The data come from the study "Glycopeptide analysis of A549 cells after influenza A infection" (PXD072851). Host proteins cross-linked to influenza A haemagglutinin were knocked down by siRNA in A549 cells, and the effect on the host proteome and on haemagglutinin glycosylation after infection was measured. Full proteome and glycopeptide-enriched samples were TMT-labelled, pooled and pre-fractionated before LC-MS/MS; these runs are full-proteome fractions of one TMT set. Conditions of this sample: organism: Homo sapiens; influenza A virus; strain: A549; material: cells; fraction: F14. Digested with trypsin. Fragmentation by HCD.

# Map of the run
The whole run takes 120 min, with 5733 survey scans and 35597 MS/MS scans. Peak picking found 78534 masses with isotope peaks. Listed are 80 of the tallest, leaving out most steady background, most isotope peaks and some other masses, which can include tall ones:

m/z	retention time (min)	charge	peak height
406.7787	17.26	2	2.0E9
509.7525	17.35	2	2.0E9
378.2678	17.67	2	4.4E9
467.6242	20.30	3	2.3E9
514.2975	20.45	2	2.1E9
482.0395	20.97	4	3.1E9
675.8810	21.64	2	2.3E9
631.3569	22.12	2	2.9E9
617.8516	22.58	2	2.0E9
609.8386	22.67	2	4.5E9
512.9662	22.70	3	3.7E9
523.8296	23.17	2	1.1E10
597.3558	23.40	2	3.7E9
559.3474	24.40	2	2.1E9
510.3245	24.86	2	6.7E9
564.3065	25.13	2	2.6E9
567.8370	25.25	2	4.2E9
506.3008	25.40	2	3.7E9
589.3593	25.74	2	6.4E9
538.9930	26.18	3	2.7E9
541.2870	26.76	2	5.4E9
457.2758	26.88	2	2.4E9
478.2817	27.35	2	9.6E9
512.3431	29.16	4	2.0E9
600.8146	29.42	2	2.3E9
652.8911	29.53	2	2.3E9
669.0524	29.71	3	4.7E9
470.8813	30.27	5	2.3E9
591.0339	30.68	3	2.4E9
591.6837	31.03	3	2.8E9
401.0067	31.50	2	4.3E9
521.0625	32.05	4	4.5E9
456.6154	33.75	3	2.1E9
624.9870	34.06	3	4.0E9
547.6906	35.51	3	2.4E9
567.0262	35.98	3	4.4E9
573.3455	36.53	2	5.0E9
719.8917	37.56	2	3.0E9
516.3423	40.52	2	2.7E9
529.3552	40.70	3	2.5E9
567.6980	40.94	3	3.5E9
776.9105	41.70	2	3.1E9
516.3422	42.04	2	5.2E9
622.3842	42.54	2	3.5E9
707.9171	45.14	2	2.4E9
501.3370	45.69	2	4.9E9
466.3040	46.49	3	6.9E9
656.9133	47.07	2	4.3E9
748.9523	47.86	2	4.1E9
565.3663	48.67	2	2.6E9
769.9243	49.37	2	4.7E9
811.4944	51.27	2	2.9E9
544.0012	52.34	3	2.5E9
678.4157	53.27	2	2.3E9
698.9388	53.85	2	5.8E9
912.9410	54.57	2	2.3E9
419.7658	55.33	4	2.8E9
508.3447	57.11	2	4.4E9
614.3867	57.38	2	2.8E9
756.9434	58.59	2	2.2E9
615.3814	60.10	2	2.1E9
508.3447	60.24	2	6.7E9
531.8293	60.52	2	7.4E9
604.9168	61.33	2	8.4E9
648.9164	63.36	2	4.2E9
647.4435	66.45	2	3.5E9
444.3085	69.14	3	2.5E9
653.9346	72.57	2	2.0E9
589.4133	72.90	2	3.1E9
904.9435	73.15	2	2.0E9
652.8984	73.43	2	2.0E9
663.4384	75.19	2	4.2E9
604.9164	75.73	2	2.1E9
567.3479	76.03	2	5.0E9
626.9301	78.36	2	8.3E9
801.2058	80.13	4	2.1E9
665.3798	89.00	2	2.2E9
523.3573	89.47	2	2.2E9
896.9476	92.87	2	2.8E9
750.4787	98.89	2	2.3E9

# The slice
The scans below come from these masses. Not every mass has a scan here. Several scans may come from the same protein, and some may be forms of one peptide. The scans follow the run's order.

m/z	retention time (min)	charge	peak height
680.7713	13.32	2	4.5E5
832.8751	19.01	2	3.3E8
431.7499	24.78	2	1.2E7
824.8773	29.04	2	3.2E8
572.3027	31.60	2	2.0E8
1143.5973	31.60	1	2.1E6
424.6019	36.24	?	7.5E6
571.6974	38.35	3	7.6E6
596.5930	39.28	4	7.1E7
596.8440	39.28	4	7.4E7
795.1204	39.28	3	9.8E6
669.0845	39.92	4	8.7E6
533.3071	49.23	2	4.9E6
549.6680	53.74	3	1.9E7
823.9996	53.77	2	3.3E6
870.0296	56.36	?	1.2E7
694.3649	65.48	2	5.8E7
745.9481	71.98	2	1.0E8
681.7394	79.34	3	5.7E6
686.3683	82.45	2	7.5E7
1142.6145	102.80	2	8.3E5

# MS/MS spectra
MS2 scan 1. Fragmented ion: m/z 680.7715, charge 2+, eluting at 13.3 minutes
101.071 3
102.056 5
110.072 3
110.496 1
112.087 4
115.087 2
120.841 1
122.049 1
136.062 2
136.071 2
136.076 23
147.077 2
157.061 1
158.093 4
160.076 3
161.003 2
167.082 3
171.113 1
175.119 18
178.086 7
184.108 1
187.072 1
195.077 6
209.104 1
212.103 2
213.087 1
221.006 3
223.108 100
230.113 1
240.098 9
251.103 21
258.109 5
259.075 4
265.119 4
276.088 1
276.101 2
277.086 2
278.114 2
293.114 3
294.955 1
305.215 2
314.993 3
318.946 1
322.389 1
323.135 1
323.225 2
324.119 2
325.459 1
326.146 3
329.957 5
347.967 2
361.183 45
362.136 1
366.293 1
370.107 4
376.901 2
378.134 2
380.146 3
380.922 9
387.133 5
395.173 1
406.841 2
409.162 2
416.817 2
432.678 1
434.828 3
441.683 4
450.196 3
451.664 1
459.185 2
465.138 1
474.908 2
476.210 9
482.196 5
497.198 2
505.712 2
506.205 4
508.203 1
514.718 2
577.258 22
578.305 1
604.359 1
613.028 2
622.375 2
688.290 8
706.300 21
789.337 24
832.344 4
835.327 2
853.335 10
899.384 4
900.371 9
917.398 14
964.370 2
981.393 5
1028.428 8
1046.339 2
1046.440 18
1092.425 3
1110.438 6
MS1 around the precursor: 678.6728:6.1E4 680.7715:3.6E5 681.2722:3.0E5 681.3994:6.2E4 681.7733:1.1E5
Peptide: SYEQM(+15.99)ETDGER
P(correct): 0.99
Assignments: imm(Q) 101.07, imm(E) 102.06, imm(R-NH3) 112.09, imm(Y) 136.08, y1-NH3 158.09, y1 175.12, internal GE 187.07, a2 223.11, internal EQ-CO 230.11, internal EQ-H2O 240.10, b2 251.10, internal EQ 258.11, internal M(+15.99)E-H2O 259.08, internal YE-CO 265.12, internal QM(+15.99) 276.10, internal M(+15.99)E 277.09, internal YE 293.11, y3 361.18, b3-H2O 362.14, internal M(+15.99)ET 378.13, b3 380.15, y4-NH3 459.19, y4 476.21, y8-H2O++ 482.20, b4 508.20, y5 577.26, y6-H2O 688.29, y6 706.30, y7-CH4SO 789.34, y7-H2O 835.33, y7 853.34, y8-CH4SO 917.40, y8-NH3 964.37, y8 981.39, y9-CH4SO 1046.44, y9-H2O 1092.43, y9 1110.44

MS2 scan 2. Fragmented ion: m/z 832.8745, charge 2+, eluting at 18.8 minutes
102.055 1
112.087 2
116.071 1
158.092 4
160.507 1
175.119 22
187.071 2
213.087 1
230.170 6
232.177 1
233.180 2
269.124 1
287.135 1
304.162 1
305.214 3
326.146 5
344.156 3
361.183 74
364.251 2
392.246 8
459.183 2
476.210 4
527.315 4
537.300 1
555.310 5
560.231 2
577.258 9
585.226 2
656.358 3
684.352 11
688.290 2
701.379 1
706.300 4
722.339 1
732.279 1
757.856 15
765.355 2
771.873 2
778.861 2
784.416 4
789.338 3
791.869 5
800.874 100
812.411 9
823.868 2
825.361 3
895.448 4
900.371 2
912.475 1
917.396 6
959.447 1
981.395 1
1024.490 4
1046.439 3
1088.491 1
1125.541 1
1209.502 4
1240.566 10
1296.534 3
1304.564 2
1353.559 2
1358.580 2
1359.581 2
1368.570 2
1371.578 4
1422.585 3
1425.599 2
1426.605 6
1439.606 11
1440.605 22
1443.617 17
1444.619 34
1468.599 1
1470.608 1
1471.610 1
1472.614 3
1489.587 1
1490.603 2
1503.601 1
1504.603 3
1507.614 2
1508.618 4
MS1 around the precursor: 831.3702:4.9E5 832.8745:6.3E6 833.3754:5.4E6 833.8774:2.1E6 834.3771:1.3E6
Against scan 1, the neutral mass is about 304.21 Da heavier. Recurring here: scan 1's y1, y3, y4, y5, y6 and y8. Shifted by that mass: scan 1's b2 to 555.31, b3 to 684.35, b4 to 812.41.
Peptide: (+304.21)-SYEQM(+15.99)ETDGER
P(correct): 0.99
Assignments: imm(E) 102.06, imm(R-NH3) 112.09, y1-NH3 158.09, y1 175.12, y2-NH3 287.14, y2 304.16, tag ion 305.21, y3-NH3 344.16, y3 361.18, a1 364.25, b1 392.25, y4-NH3 459.18, y4 476.21, a2 527.32, b2-H2O 537.30, b2 555.31, y5-NH3 560.23, y5 577.26, a3 656.36, b3 684.35, y6-H2O 688.29, y6 706.30, a4 784.42, y7-CH4SO 789.34, p-CH4SO++ 800.87, b4 812.41, p-H2O++ 823.87, b5-CH4SO 895.45, y8-CH4SO 917.40, b5 959.45, y8 981.40, b6-CH4SO 1024.49, y9-CH4SO 1046.44, b6 1088.49, b7-CH4SO 1125.54, y10-CH4SO 1209.50, b8-CH4SO 1240.57, b8 1304.56, b10-H2O 1472.61

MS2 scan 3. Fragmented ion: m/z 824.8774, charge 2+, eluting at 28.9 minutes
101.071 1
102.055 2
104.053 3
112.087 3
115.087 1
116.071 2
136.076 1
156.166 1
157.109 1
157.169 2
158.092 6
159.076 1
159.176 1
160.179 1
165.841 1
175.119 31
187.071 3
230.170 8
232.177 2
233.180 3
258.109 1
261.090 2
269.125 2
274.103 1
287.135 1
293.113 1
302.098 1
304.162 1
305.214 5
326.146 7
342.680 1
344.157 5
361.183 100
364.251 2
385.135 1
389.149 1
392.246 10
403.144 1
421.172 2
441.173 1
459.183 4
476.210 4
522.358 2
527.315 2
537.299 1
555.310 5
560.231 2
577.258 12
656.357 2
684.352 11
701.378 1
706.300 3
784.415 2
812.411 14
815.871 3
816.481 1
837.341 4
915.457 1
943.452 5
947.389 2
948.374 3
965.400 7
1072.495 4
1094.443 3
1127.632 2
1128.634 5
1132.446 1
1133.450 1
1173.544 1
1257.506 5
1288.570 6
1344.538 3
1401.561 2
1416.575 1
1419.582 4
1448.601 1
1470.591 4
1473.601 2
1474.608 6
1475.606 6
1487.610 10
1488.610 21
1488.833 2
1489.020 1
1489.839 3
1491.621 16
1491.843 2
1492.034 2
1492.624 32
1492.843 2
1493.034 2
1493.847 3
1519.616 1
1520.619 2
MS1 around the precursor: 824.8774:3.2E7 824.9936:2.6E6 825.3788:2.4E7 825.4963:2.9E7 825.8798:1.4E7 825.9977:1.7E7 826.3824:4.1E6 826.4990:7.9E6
Compared with scan 2, the neutral mass is about 15.99 Da lighter. Shared peaks include that scan's b3, b4, y1, y2, y3, y4, y5 and y6. Moved by the same mass: that scan's b5 to 943.45, b6 to 1072.50, b8 to 1288.57, y8 to 965.40.
Peptide: (+304.21)-SYEQMETDGER
P(correct): 0.99
Assignments: imm(Q) 101.07, imm(E) 102.06, imm(M) 104.05, imm(R-NH3) 112.09, imm(Y) 136.08, y1-H2O 157.11, y1-NH3 158.09, internal GE-CO 159.08, y1 175.12, internal GE 187.07, internal EQ 258.11, internal ME 261.09, internal TDG 274.10, y2-NH3 287.14, internal YE 293.11, internal DGE 302.10, y2 304.16, tag ion 305.21, y3-NH3 344.16, y3 361.18, a1 364.25, internal EQM 389.15, b1 392.25, internal ETDG 403.14, internal YEQ 421.17, y4-NH3 459.18, y4 476.21, a2 527.32, b2-H2O 537.30, b2 555.31, y5-NH3 560.23, y5 577.26, a3 656.36, b3 684.35, y6 706.30, a4 784.42, b4 812.41, p-H2O++ 815.87, y7 837.34, a5 915.46, b5 943.45, y8-H2O 947.39, y8-NH3 948.37, y8 965.40, b6 1072.50, y9 1094.44, b7 1173.54, y10 1257.51, b8 1288.57

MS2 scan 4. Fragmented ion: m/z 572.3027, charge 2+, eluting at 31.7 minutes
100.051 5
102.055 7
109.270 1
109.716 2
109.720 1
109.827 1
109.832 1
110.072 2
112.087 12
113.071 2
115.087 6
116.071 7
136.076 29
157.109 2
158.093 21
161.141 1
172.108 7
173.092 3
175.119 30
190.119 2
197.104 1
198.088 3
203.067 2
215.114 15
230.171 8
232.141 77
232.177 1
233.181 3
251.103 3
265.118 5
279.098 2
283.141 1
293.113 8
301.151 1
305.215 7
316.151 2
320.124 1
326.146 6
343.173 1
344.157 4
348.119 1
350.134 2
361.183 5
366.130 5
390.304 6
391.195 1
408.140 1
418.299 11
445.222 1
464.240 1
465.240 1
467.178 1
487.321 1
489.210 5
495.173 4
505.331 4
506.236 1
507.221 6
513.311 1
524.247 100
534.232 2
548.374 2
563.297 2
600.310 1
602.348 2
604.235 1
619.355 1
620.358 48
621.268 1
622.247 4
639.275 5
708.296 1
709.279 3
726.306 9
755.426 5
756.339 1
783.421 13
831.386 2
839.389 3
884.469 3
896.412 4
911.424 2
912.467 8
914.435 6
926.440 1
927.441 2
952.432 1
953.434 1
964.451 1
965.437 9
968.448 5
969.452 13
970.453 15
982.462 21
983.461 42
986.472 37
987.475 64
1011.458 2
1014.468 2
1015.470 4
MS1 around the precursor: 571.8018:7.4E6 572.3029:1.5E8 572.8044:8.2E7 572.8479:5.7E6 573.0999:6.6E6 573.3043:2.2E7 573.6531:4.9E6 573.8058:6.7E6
Peptide: (+304.21)-LSDYEGR
P(correct): 0.99
Assignments: imm(E) 102.06, imm(R-NH3) 112.09, imm(Y) 136.08, y1-H2O 157.11, y1-NH3 158.09, y1 175.12, internal SD 203.07, y2-NH3 215.11, y2 232.14, internal DY-CO 251.10, internal YE-CO 265.12, internal DY 279.10, internal YE 293.11, tag ion 305.22, y3-H2O 343.17, y3-NH3 344.16, internal SDY-H2O 348.12, internal YEG 350.13, y3 361.18, internal SDY 366.13, a1 390.30, internal DYE 408.14, b1 418.30, b2-H2O 487.32, internal SDYE 495.17, b2 505.33, y4-H2O 506.24, y4-NH3 507.22, y4 524.25, p-H2O++ 563.30, b3-H2O 602.35, b3 620.36, y5-H2O 621.27, y5-NH3 622.25, y5 639.28, y6-H2O 708.30, y6-NH3 709.28, y6 726.31, a4 755.43, b4 783.42, a5 884.47, b5 912.47

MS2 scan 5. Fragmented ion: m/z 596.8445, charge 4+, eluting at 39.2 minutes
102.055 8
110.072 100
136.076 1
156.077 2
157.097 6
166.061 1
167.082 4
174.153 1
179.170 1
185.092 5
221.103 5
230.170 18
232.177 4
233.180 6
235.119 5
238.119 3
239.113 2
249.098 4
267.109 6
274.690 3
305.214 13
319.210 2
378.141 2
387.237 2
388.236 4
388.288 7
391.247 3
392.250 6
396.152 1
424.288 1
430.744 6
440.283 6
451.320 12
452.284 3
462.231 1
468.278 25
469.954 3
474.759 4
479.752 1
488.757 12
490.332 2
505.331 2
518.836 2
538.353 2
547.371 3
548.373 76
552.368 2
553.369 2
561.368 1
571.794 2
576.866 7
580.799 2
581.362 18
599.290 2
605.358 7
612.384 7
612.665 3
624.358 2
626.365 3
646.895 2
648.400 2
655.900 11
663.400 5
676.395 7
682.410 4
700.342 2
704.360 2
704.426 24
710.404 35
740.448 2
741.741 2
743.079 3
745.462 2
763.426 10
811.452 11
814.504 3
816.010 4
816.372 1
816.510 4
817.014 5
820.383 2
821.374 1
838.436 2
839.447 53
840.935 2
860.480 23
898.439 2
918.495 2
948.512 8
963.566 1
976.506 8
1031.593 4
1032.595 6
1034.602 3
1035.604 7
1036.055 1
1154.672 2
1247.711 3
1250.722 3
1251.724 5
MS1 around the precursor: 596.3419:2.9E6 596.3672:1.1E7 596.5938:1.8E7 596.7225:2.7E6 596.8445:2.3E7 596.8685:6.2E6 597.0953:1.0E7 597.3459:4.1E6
Peptide: (+304.21)-YLEEHPSAGK(+304.21)DPK(+304.21) selected as M+1
P(correct): 0.99
Assignments: imm(E) 102.06, imm(H) 110.07, imm(Y) 136.08, internal PS-CO 157.10, internal PS-H2O 167.08, internal PS 185.09, internal HP 235.12, internal EH-CO 239.11, internal EH-H2O 249.10, internal EH 267.11, y2++ 274.69, tag ion 305.21, internal EEH-H2O 378.14, internal EEH 396.15, a1 440.28, y1 451.32, b1 468.28, y8+++ 469.95, b5-H2O++ 479.75, b5++ 488.76, internal GK(+304.21) 490.33, y2 548.37, a2 553.37, internal AGK(+304.21) 561.37, b7-H2O++ 571.79, y5++ 576.87, b7++ 580.80, b2 581.36, internal GK(+304.21)D 605.36, y6++ 612.38, b11+++ 612.67, y7-H2O++ 646.90, internal SAGK(+304.21) 648.40, y7++ 655.90, y3 663.40, internal AGK(+304.21)D 676.40, a3 682.41, y8++ 704.43, b3 710.40, a4 811.45, b4 839.45, internal PSAGK(+304.21)D 860.48, b11++ 918.50, a5 948.51, b5 976.51

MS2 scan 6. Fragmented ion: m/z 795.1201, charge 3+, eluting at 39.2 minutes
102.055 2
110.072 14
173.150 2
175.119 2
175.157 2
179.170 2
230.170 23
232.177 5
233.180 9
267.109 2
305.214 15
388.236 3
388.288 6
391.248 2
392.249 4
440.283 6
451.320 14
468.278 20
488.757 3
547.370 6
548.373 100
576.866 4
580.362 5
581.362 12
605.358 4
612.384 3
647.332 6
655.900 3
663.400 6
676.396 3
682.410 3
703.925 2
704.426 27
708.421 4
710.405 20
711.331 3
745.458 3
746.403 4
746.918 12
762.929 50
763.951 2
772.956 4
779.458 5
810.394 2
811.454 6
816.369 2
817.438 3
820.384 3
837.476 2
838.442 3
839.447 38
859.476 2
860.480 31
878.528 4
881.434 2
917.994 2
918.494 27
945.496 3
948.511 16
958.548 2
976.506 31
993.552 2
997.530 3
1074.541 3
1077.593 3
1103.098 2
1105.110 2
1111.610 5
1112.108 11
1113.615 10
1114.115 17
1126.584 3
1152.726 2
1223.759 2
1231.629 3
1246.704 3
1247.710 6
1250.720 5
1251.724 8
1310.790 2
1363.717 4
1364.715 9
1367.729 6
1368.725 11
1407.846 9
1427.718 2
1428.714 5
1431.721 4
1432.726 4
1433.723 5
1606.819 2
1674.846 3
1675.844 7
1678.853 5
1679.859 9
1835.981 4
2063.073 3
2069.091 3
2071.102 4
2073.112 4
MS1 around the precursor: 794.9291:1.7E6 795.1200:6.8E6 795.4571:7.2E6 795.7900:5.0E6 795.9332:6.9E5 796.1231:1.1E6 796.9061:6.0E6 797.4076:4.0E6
Peptide: (+304.21)-YLEEHPSAGK(+304.21)DPK(+304.21)
P(correct): 0.99
Assignments: imm(E) 102.06, imm(H) 110.07, internal EH 267.11, tag ion 305.21, a1 440.28, y1 451.32, b1 468.28, b5++ 488.76, y2 548.37, y5++ 576.87, b2 581.36, internal GK(+304.21)D 605.36, y6++ 612.38, y7++ 655.90, y3 663.40, internal AGK(+304.21)D 676.40, a3 682.41, y8++ 704.43, b3 710.41, internal PSAGK(+304.21) 745.46, y9-H2O++ 763.95, y9++ 772.96, a4 811.45, y10++ 837.48, b4 839.45, internal PSAGK(+304.21)D 860.48, b11++ 918.49, a5 948.51, y12++ 958.55, b5 976.51, y5 1152.73, y6 1223.76, b8 1231.63, y7 1310.79, y8 1407.85, b11 1835.98

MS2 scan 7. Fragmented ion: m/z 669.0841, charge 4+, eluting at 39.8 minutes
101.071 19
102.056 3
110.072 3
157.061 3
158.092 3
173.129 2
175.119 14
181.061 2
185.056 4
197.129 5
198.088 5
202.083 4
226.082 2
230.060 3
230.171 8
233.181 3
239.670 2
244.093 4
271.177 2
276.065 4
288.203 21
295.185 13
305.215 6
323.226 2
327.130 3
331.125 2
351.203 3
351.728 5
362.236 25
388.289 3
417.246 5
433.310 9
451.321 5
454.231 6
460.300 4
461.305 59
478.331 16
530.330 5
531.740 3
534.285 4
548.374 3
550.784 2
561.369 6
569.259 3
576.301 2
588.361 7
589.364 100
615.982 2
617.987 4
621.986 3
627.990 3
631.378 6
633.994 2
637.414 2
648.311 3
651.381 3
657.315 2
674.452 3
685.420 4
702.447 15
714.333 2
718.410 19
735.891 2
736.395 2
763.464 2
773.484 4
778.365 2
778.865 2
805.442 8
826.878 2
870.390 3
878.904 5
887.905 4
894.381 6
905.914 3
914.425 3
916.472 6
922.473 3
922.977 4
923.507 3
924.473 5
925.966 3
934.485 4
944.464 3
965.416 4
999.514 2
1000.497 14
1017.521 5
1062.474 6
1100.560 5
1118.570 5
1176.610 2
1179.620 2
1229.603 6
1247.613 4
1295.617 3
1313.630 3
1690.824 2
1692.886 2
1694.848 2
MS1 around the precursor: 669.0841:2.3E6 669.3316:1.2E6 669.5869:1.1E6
Peptide: (+304.21)-GVQIASNENMETM(+15.99)DSNTLELR selected as M+1
P(correct): 0.60
Other possibilities: (+304.21)-GVQIASNENM(+15.99)ETMDSNTLELR selected as M+1 [0.20]
These differ only in where the modification sits.
Assignments, taking the likeliest candidate: imm(Q) 101.07, imm(E) 102.06, y1-NH3 158.09, y1 175.12, internal SN 202.08, internal NE-H2O 226.08, internal NE 244.09, y2-NH3 271.18, y2 288.20, tag ion 305.22, internal SNE 331.13, b1 362.24, y3 417.25, a2 433.31, b2 461.31, y4 530.33, a3 561.37, b3 589.36, y5 631.38, a4 674.45, b4-NH3 685.42, b4 702.45, b5 773.48

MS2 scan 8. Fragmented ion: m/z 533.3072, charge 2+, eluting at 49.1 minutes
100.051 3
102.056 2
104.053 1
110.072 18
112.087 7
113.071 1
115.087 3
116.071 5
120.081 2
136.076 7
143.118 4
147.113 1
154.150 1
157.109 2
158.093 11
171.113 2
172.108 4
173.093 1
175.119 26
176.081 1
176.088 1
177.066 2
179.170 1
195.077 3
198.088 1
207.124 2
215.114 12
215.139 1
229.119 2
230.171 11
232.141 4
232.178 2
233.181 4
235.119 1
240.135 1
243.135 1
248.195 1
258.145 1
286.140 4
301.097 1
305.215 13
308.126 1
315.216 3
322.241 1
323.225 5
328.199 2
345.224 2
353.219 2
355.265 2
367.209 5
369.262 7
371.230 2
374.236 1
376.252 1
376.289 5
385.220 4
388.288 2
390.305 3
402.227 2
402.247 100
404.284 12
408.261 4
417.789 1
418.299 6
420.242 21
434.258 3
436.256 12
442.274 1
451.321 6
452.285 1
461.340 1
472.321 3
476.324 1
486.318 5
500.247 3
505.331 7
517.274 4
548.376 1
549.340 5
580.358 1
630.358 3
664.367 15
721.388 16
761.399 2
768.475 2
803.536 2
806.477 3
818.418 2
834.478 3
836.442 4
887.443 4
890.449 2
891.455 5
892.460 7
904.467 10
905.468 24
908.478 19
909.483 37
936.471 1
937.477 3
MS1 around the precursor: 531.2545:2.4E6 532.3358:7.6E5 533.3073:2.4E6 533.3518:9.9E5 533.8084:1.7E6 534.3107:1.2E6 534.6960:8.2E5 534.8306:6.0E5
Peptide: (+304.21)-MIDGIGR
P(correct): 0.90
Other possibilities: (+304.21)-MLDGLGR [0.10]
The sequence fits with Ile and with Leu.
Assignments, taking the likeliest candidate: imm(M) 104.05, imm(R-NH3) 112.09, y1-H2O 157.11, y1-NH3 158.09, y1 175.12, y2-NH3 215.11, y2 232.14, internal IDG 286.14, tag ion 305.22, y3-NH3 328.20, y3 345.22, y4-NH3 385.22, y4 402.25, a1 408.26, b1 436.26, y5-NH3 500.25, y5 517.27, b2 549.34, y6 630.36, b3 664.37, b4 721.39, a5 806.48, b5 834.48

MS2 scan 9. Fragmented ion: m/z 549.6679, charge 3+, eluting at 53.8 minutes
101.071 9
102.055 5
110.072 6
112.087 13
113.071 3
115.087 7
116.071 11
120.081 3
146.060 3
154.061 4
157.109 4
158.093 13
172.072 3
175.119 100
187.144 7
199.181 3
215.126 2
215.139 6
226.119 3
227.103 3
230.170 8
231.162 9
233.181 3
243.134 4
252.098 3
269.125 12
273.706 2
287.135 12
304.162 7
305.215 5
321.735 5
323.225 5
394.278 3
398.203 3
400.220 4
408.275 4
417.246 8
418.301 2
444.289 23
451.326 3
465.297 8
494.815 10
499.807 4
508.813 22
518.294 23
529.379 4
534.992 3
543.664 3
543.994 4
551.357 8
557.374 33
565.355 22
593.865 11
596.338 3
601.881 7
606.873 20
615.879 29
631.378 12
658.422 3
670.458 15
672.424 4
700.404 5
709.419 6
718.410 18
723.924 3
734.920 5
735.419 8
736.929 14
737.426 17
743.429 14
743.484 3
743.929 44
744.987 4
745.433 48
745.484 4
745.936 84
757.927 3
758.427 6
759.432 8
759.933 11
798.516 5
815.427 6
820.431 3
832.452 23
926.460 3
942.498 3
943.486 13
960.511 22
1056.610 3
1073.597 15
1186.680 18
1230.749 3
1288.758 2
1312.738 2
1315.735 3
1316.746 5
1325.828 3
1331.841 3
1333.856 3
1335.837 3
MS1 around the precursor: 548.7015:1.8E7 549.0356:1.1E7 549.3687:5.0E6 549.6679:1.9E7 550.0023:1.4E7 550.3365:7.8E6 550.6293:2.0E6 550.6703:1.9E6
Peptide: (+304.21)-RLIQNSITIER
P(correct): 0.50
Other possibilities: (+304.21)-RLIQNSLTIER [0.50]
The sequence fits with Ile and with Leu.
Assignments, taking the likeliest candidate: imm(Q) 101.07, imm(E) 102.06, imm(R-NH3) 112.09, y1-H2O 157.11, y1-NH3 158.09, y1 175.12, internal IT-CO 187.14, internal IT 215.14, b1++ 231.16, internal IE 243.13, y2-NH3 287.14, y2 304.16, tag ion 305.22, y3-NH3 400.22, b4++ 408.28, y3 417.25, b5++ 465.30, b6-H2O++ 499.81, b6++ 508.81, y4 518.29, p-H2O+++ 543.66, p-NH3+++ 543.99, b2-NH3 557.37, b7++ 565.36, b8-H2O++ 606.87, b8++ 615.88, y5 631.38, b3-NH3 670.46, b9++ 672.42, y6-H2O 700.40, y6 718.41, b4-NH3 798.52, y7-NH3 815.43, y7 832.45, y8-H2O 942.50, y8-NH3 943.49, y8 960.51, y9 1073.60, y10 1186.68, b8 1230.75, b9-H2O 1325.83

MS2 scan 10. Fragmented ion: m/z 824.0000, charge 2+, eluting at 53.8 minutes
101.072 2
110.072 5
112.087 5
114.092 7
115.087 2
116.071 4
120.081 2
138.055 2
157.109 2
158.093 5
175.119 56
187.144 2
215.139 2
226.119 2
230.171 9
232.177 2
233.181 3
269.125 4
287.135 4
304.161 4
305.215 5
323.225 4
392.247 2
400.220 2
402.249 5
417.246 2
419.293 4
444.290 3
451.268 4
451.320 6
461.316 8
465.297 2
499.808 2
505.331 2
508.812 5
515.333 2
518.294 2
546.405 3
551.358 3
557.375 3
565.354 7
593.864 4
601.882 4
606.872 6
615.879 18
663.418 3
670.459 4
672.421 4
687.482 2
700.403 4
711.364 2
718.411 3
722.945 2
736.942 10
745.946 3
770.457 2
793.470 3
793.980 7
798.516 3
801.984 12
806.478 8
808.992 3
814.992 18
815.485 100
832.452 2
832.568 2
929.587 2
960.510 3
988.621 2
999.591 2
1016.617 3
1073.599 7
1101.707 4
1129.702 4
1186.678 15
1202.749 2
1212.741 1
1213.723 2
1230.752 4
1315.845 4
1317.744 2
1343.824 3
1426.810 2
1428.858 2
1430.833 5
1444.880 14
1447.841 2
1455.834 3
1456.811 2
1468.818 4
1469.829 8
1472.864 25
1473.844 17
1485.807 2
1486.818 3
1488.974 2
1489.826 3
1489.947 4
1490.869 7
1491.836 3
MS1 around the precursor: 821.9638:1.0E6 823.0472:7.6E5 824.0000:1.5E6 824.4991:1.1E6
Peptide: (+304.21)-RLIQNSITIER
P(correct): 0.50
Other possibilities: (+304.21)-RLIQNSLTIER [0.50]
The sequence fits with Ile and with Leu.
Assignments, taking the likeliest candidate: imm(Q) 101.07, imm(R-NH3) 112.09, y1-H2O 157.11, y1-NH3 158.09, y1 175.12, internal IT-CO 187.14, internal IT 215.14, y2-NH3 287.14, y2 304.16, tag ion 305.22, y3-NH3 400.22, y3 417.25, b1 461.32, b5++ 465.30, b6-H2O++ 499.81, b6++ 508.81, y4 518.29, a2 546.41, b2-NH3 557.38, b7++ 565.35, b8-H2O++ 606.87, b8++ 615.88, b9-H2O++ 663.42, b3-NH3 670.46, b9++ 672.42, b3 687.48, y6-H2O 700.40, y6 718.41, b10++ 736.94, b4-NH3 798.52, p-H2O++ 814.99, p-NH3++ 815.49, y7 832.45, b5 929.59, y8 960.51, a6 988.62, b6-NH3 999.59, b6 1016.62, y9 1073.60, a7 1101.71, b7 1129.70, y10 1186.68, a8 1202.75, b8-H2O 1212.74, b8-NH3 1213.72, b8 1230.75, a9 1315.85, b9 1343.82, a10 1444.88, b10 1472.86

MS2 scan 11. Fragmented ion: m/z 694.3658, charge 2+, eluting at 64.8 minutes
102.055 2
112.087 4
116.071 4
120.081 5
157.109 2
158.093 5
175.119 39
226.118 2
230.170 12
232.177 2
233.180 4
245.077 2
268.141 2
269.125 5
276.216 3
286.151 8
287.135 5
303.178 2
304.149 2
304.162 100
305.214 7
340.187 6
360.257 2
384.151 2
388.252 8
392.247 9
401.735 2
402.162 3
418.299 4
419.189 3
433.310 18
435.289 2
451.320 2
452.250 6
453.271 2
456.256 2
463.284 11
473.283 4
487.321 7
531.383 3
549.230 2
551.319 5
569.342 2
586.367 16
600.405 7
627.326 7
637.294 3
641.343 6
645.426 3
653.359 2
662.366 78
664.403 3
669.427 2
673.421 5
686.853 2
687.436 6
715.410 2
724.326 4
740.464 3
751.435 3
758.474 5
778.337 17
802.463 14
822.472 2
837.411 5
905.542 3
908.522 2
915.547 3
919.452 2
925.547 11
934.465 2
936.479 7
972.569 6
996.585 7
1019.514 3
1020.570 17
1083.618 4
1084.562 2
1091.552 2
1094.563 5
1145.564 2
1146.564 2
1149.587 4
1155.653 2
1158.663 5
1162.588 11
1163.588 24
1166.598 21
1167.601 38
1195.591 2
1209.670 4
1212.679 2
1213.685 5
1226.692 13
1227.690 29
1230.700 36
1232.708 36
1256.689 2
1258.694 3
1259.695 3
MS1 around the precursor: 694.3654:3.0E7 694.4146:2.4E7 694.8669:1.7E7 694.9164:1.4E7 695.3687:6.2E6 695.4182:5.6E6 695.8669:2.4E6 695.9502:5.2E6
Peptide: (+304.21)-M(+15.99)VLSAFDER
P(correct): 0.99
Assignments: imm(E) 102.06, imm(R-NH3) 112.09, imm(F) 120.08, y1-H2O 157.11, y1-NH3 158.09, y1 175.12, y2-H2O 286.15, y2-NH3 287.14, y2 304.16, tag ion 305.21, y3-NH3 402.16, y3 419.19, b1 452.25, b2-CH4SO 487.32, y4-NH3 549.23, b2 551.32, b3-CH4SO 600.41, y5 637.29, p-CH4SO++ 662.37, b3 664.40, b4-CH4SO 687.44, y6 724.33, b4 751.44, b5-CH4SO 758.47, b5 822.47, y7 837.41, b6-CH4SO 905.54, y8-NH3 919.45, y8 936.48, b7-CH4SO 1020.57, b7 1084.56, b8-H2O 1195.59

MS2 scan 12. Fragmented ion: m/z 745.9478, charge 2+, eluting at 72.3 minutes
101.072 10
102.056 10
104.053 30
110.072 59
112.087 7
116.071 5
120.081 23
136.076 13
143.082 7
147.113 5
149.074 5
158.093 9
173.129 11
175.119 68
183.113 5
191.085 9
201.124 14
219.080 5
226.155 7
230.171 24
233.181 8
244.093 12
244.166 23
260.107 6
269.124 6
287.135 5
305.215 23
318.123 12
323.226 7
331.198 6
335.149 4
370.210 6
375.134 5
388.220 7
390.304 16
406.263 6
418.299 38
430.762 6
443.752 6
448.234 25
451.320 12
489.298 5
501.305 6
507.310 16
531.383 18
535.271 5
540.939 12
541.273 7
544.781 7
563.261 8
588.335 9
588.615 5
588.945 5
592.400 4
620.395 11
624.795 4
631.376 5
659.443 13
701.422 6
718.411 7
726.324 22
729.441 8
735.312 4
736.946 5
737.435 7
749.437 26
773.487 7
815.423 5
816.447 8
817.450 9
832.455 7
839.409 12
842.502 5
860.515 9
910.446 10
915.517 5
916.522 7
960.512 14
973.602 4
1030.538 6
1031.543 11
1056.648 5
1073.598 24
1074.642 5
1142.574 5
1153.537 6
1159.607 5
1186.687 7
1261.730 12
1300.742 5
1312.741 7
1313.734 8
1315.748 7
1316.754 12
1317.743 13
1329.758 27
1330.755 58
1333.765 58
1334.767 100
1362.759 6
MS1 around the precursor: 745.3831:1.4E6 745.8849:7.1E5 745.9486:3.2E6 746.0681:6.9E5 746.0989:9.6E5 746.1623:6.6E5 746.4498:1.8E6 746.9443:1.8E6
Peptide: (+304.21)-LIQNSITIER
P(correct): 0.50
Other possibilities: (+304.21)-LIQNSLTIER [0.50]
The sequence fits with Ile and with Leu.
Assignments, taking the likeliest candidate: imm(Q) 101.07, imm(E) 102.06, imm(R-NH3) 112.09, y1-NH3 158.09, y1 175.12, y2-NH3 287.14, tag ion 305.22, a1 390.30, b1 418.30, b2 531.38, y5 631.38, b3 659.44, y6 718.41, p-H2O++ 736.95, p-NH3++ 737.44, b4 773.49, y7-NH3 815.42, y7 832.46, b5-H2O 842.50, b5 860.52, y8 960.51, b6 973.60, b7-H2O 1056.65, y9 1073.60, b7 1074.64

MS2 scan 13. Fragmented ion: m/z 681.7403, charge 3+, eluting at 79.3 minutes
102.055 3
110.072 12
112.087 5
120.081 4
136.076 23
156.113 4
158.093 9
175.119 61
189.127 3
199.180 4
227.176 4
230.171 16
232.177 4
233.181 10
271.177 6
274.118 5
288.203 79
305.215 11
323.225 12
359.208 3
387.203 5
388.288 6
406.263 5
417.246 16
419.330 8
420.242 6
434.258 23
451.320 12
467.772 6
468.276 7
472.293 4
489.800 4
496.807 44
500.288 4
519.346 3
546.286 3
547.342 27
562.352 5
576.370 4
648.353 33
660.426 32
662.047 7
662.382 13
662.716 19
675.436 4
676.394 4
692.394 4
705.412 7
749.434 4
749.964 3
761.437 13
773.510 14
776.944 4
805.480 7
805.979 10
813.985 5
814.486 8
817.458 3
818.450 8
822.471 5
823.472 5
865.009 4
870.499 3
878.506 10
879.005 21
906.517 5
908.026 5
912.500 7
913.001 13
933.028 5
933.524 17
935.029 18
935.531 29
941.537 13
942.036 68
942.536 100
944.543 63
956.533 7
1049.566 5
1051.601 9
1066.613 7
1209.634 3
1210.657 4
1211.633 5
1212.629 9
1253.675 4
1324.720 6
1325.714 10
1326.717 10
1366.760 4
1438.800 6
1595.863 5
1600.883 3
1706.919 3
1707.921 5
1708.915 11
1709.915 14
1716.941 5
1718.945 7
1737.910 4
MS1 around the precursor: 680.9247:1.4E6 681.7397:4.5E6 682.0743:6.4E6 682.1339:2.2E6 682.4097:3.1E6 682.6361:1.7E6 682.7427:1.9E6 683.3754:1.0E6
Peptide: (+304.21)-ELILYEK(+304.21)EEIR
P(correct): 0.98
Assignments: imm(E) 102.06, imm(R-NH3) 112.09, imm(Y) 136.08, y1-NH3 158.09, y1 175.12, y2-NH3 271.18, y2 288.20, tag ion 305.22, a1 406.26, y3 417.25, b1 434.26, y5++ 489.80, a2 519.35, y4 546.29, b2 547.34, b3 660.43, y8++ 692.39, b4 773.51, y10++ 805.48, y10++ isotope 805.98, b8++ 813.99, b8++ isotope 814.49, b9++ 878.51, b9++ isotope 879.01, y7-NH3 1253.68, y8-NH3 1366.76

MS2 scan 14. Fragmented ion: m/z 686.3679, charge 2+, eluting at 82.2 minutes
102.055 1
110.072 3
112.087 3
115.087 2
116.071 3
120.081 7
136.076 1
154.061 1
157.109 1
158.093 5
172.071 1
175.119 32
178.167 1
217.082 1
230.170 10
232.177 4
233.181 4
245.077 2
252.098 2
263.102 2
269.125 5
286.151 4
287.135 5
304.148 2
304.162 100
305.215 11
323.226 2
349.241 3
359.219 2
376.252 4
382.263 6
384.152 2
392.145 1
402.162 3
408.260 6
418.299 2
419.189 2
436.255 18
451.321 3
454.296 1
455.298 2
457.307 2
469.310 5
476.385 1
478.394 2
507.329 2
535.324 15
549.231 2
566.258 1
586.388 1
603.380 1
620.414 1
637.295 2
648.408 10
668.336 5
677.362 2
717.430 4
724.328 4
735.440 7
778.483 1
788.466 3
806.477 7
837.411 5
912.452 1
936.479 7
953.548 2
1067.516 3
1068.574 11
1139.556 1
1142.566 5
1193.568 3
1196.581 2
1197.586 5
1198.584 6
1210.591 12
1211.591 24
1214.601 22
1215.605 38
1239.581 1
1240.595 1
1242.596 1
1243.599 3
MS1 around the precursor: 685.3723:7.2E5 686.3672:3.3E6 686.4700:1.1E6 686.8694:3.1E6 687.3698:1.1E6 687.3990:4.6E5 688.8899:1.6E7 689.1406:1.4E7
Relative to scan 11, this peptide measures about 16.00 Da lighter. Recurring here: scan 11's y1, y2, y3, y5, y6, y7 and y8. Shifted by that mass: that scan's b1 to 436.26, b2 to 535.32, b3 to 648.41, b4 to 735.44, b5 to 806.48.
Peptide: (+304.21)-MVLSAFDER
P(correct): 0.99
Assignments: imm(E) 102.06, imm(R-NH3) 112.09, imm(F) 120.08, y1-H2O 157.11, y1-NH3 158.09, y1 175.12, internal DE-CO 217.08, internal DE 245.08, internal FD 263.10, y2-H2O 286.15, y2-NH3 287.14, y2 304.16, tag ion 305.22, internal FDE 392.15, y3-NH3 402.16, a1 408.26, y3 419.19, b1 436.26, a2 507.33, b2 535.32, y4-NH3 549.23, y4 566.26, a3 620.41, y5 637.30, b3 648.41, p-H2O++ 677.36, b4-H2O 717.43, y6 724.33, b4 735.44, a5 778.48, b5-H2O 788.47, b5 806.48, y7 837.41, y8 936.48, b6 953.55, b7 1068.57

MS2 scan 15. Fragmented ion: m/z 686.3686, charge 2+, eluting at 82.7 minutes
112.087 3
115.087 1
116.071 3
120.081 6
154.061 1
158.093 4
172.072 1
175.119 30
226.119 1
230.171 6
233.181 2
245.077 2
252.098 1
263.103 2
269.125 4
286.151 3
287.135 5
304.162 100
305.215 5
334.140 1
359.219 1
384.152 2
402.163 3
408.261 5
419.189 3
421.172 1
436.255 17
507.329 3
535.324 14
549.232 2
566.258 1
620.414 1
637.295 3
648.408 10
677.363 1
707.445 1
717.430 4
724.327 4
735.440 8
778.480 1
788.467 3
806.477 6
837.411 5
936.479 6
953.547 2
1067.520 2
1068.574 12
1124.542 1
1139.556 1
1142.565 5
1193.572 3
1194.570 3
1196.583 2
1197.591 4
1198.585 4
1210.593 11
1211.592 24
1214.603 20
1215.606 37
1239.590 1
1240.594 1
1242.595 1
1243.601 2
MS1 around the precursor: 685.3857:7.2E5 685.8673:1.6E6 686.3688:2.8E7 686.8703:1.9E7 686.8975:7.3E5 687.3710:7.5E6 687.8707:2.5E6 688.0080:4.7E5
Same precursor as scan 14. The peaks in common include scan 14's y1, y2, y3, y4, y5, y6, y7 and y8.
Peptide: (+304.21)-MVLSAFDER
P(correct): 0.99
Assignments: imm(R-NH3) 112.09, imm(F) 120.08, y1-NH3 158.09, y1 175.12, internal DE 245.08, internal FD 263.10, y2-H2O 286.15, y2-NH3 287.14, y2 304.16, tag ion 305.22, internal AFD 334.14, y3-NH3 402.16, a1 408.26, y3 419.19, internal SAFD 421.17, b1 436.26, a2 507.33, b2 535.32, y4-NH3 549.23, y4 566.26, a3 620.41, y5 637.30, b3 648.41, p-H2O++ 677.36, a4 707.45, b4-H2O 717.43, y6 724.33, b4 735.44, a5 778.48, b5-H2O 788.47, b5 806.48, y7 837.41, y8 936.48, b6 953.55, b7 1068.57

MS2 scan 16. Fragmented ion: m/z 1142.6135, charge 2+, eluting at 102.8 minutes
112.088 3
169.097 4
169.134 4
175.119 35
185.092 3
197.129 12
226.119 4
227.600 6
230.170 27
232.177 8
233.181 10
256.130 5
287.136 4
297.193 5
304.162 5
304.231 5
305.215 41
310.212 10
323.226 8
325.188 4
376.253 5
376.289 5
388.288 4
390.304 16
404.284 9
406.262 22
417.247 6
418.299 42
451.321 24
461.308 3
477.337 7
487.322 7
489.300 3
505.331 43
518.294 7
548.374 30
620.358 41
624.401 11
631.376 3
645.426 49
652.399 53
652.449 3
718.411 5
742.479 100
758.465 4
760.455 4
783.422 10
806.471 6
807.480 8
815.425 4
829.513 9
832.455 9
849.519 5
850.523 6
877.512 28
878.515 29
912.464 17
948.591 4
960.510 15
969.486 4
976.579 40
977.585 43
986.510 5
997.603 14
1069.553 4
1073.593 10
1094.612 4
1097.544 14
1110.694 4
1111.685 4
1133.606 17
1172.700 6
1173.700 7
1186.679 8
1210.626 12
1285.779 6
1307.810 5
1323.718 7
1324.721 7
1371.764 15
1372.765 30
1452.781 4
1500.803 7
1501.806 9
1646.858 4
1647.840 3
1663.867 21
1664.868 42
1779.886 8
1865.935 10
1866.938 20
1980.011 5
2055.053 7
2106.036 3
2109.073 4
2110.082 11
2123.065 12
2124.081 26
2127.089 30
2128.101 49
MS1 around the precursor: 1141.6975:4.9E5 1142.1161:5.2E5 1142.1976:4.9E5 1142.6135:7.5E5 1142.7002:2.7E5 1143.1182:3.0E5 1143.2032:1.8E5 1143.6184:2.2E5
Peptide: (+304.21)-LSDNEGRLIQNSITIER plus a sodium ion in place of a proton (+21.982 Da), site not determined
P(correct): 0.90
Assignments: imm(R-NH3) 112.09, y1 175.12, y2-NH3 287.14, y2 304.16, tag ion 305.22, a1 390.30, y3 417.25, b1 418.30, a2 477.34, b2-H2O 487.32, b2 505.33, y4 518.29, b3 620.36, y5 631.38, y6 718.41, y7-NH3 815.43, y7 832.46, y8 960.51, y9 1073.59, p-H2O++ 1133.61, y10 1186.68, b9 1324.72, b10 1452.78, y14-H2O 1646.86, y14-NH3 1647.84, y14 1664.87, y15 1779.89, y16 1866.94

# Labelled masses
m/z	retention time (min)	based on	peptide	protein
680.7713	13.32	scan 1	SYEQM(+15.99)ETDGER	Nucleoprotein (A0A516TQ93)
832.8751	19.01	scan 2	(+304.21)-SYEQM(+15.99)ETDGER	Nucleoprotein (A0A516TQ93)
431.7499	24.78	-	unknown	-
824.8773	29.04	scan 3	(+304.21)-SYEQMETDGER	Nucleoprotein (A0A516TQ93)
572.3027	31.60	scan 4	(+304.21)-LSDYEGR	Nucleoprotein (A0A516TQ93)
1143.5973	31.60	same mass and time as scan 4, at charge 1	(+304.21)-LSDYEGR	Nucleoprotein (A0A516TQ93)
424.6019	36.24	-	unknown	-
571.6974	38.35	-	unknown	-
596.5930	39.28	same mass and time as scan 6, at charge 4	(+304.21)-YLEEHPSAGK(+304.21)DPK(+304.21)	Nucleoprotein (A0A516TQ93)
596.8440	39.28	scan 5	(+304.21)-YLEEHPSAGK(+304.21)DPK(+304.21) selected as M+1	Nucleoprotein (A0A516TQ93)
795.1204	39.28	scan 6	(+304.21)-YLEEHPSAGK(+304.21)DPK(+304.21)	Nucleoprotein (A0A516TQ93)
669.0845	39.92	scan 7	(+304.21)-GVQIASNENMETM(+15.99)DSNTLELR selected as M+1 (site uncertain)	a variant or close relative of Nucleoprotein (A0A516TQ93)
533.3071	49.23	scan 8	(+304.21)-MIDGIGR	Nucleoprotein (A0A516TQ93)
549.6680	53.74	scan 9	(+304.21)-RLIQNSITIER (I or L uncertain)	Nucleoprotein (A0A516TQ93)
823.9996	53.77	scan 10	(+304.21)-RLIQNSITIER (I or L uncertain)	Nucleoprotein (A0A516TQ93)
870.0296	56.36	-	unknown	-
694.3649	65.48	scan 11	(+304.21)-M(+15.99)VLSAFDER	Nucleoprotein (A0A516TQ93)
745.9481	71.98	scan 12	(+304.21)-LIQNSITIER (I or L uncertain)	Nucleoprotein (A0A516TQ93)
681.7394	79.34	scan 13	(+304.21)-ELILYEK(+304.21)EEIR	a variant or close relative of Nucleoprotein (A0A516TQ93)
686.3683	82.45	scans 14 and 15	(+304.21)-MVLSAFDER	Nucleoprotein (A0A516TQ93)
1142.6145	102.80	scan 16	(+304.21)-LSDNEGRLIQNSITIER and a sodium ion in place of a proton (+21.982 Da), position not fixed by the fragments	a variant or close relative of Nucleoprotein (A0A516TQ93)

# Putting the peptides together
- Scans 1, 2, 3, 4, 5, 6, 7, 8, 9, 10, 11, 12, 13, 14, 15 and 16: 10 peptides of Nucleoprotein (NP, A0A516TQ93, Influenza A virus) or of its close relatives.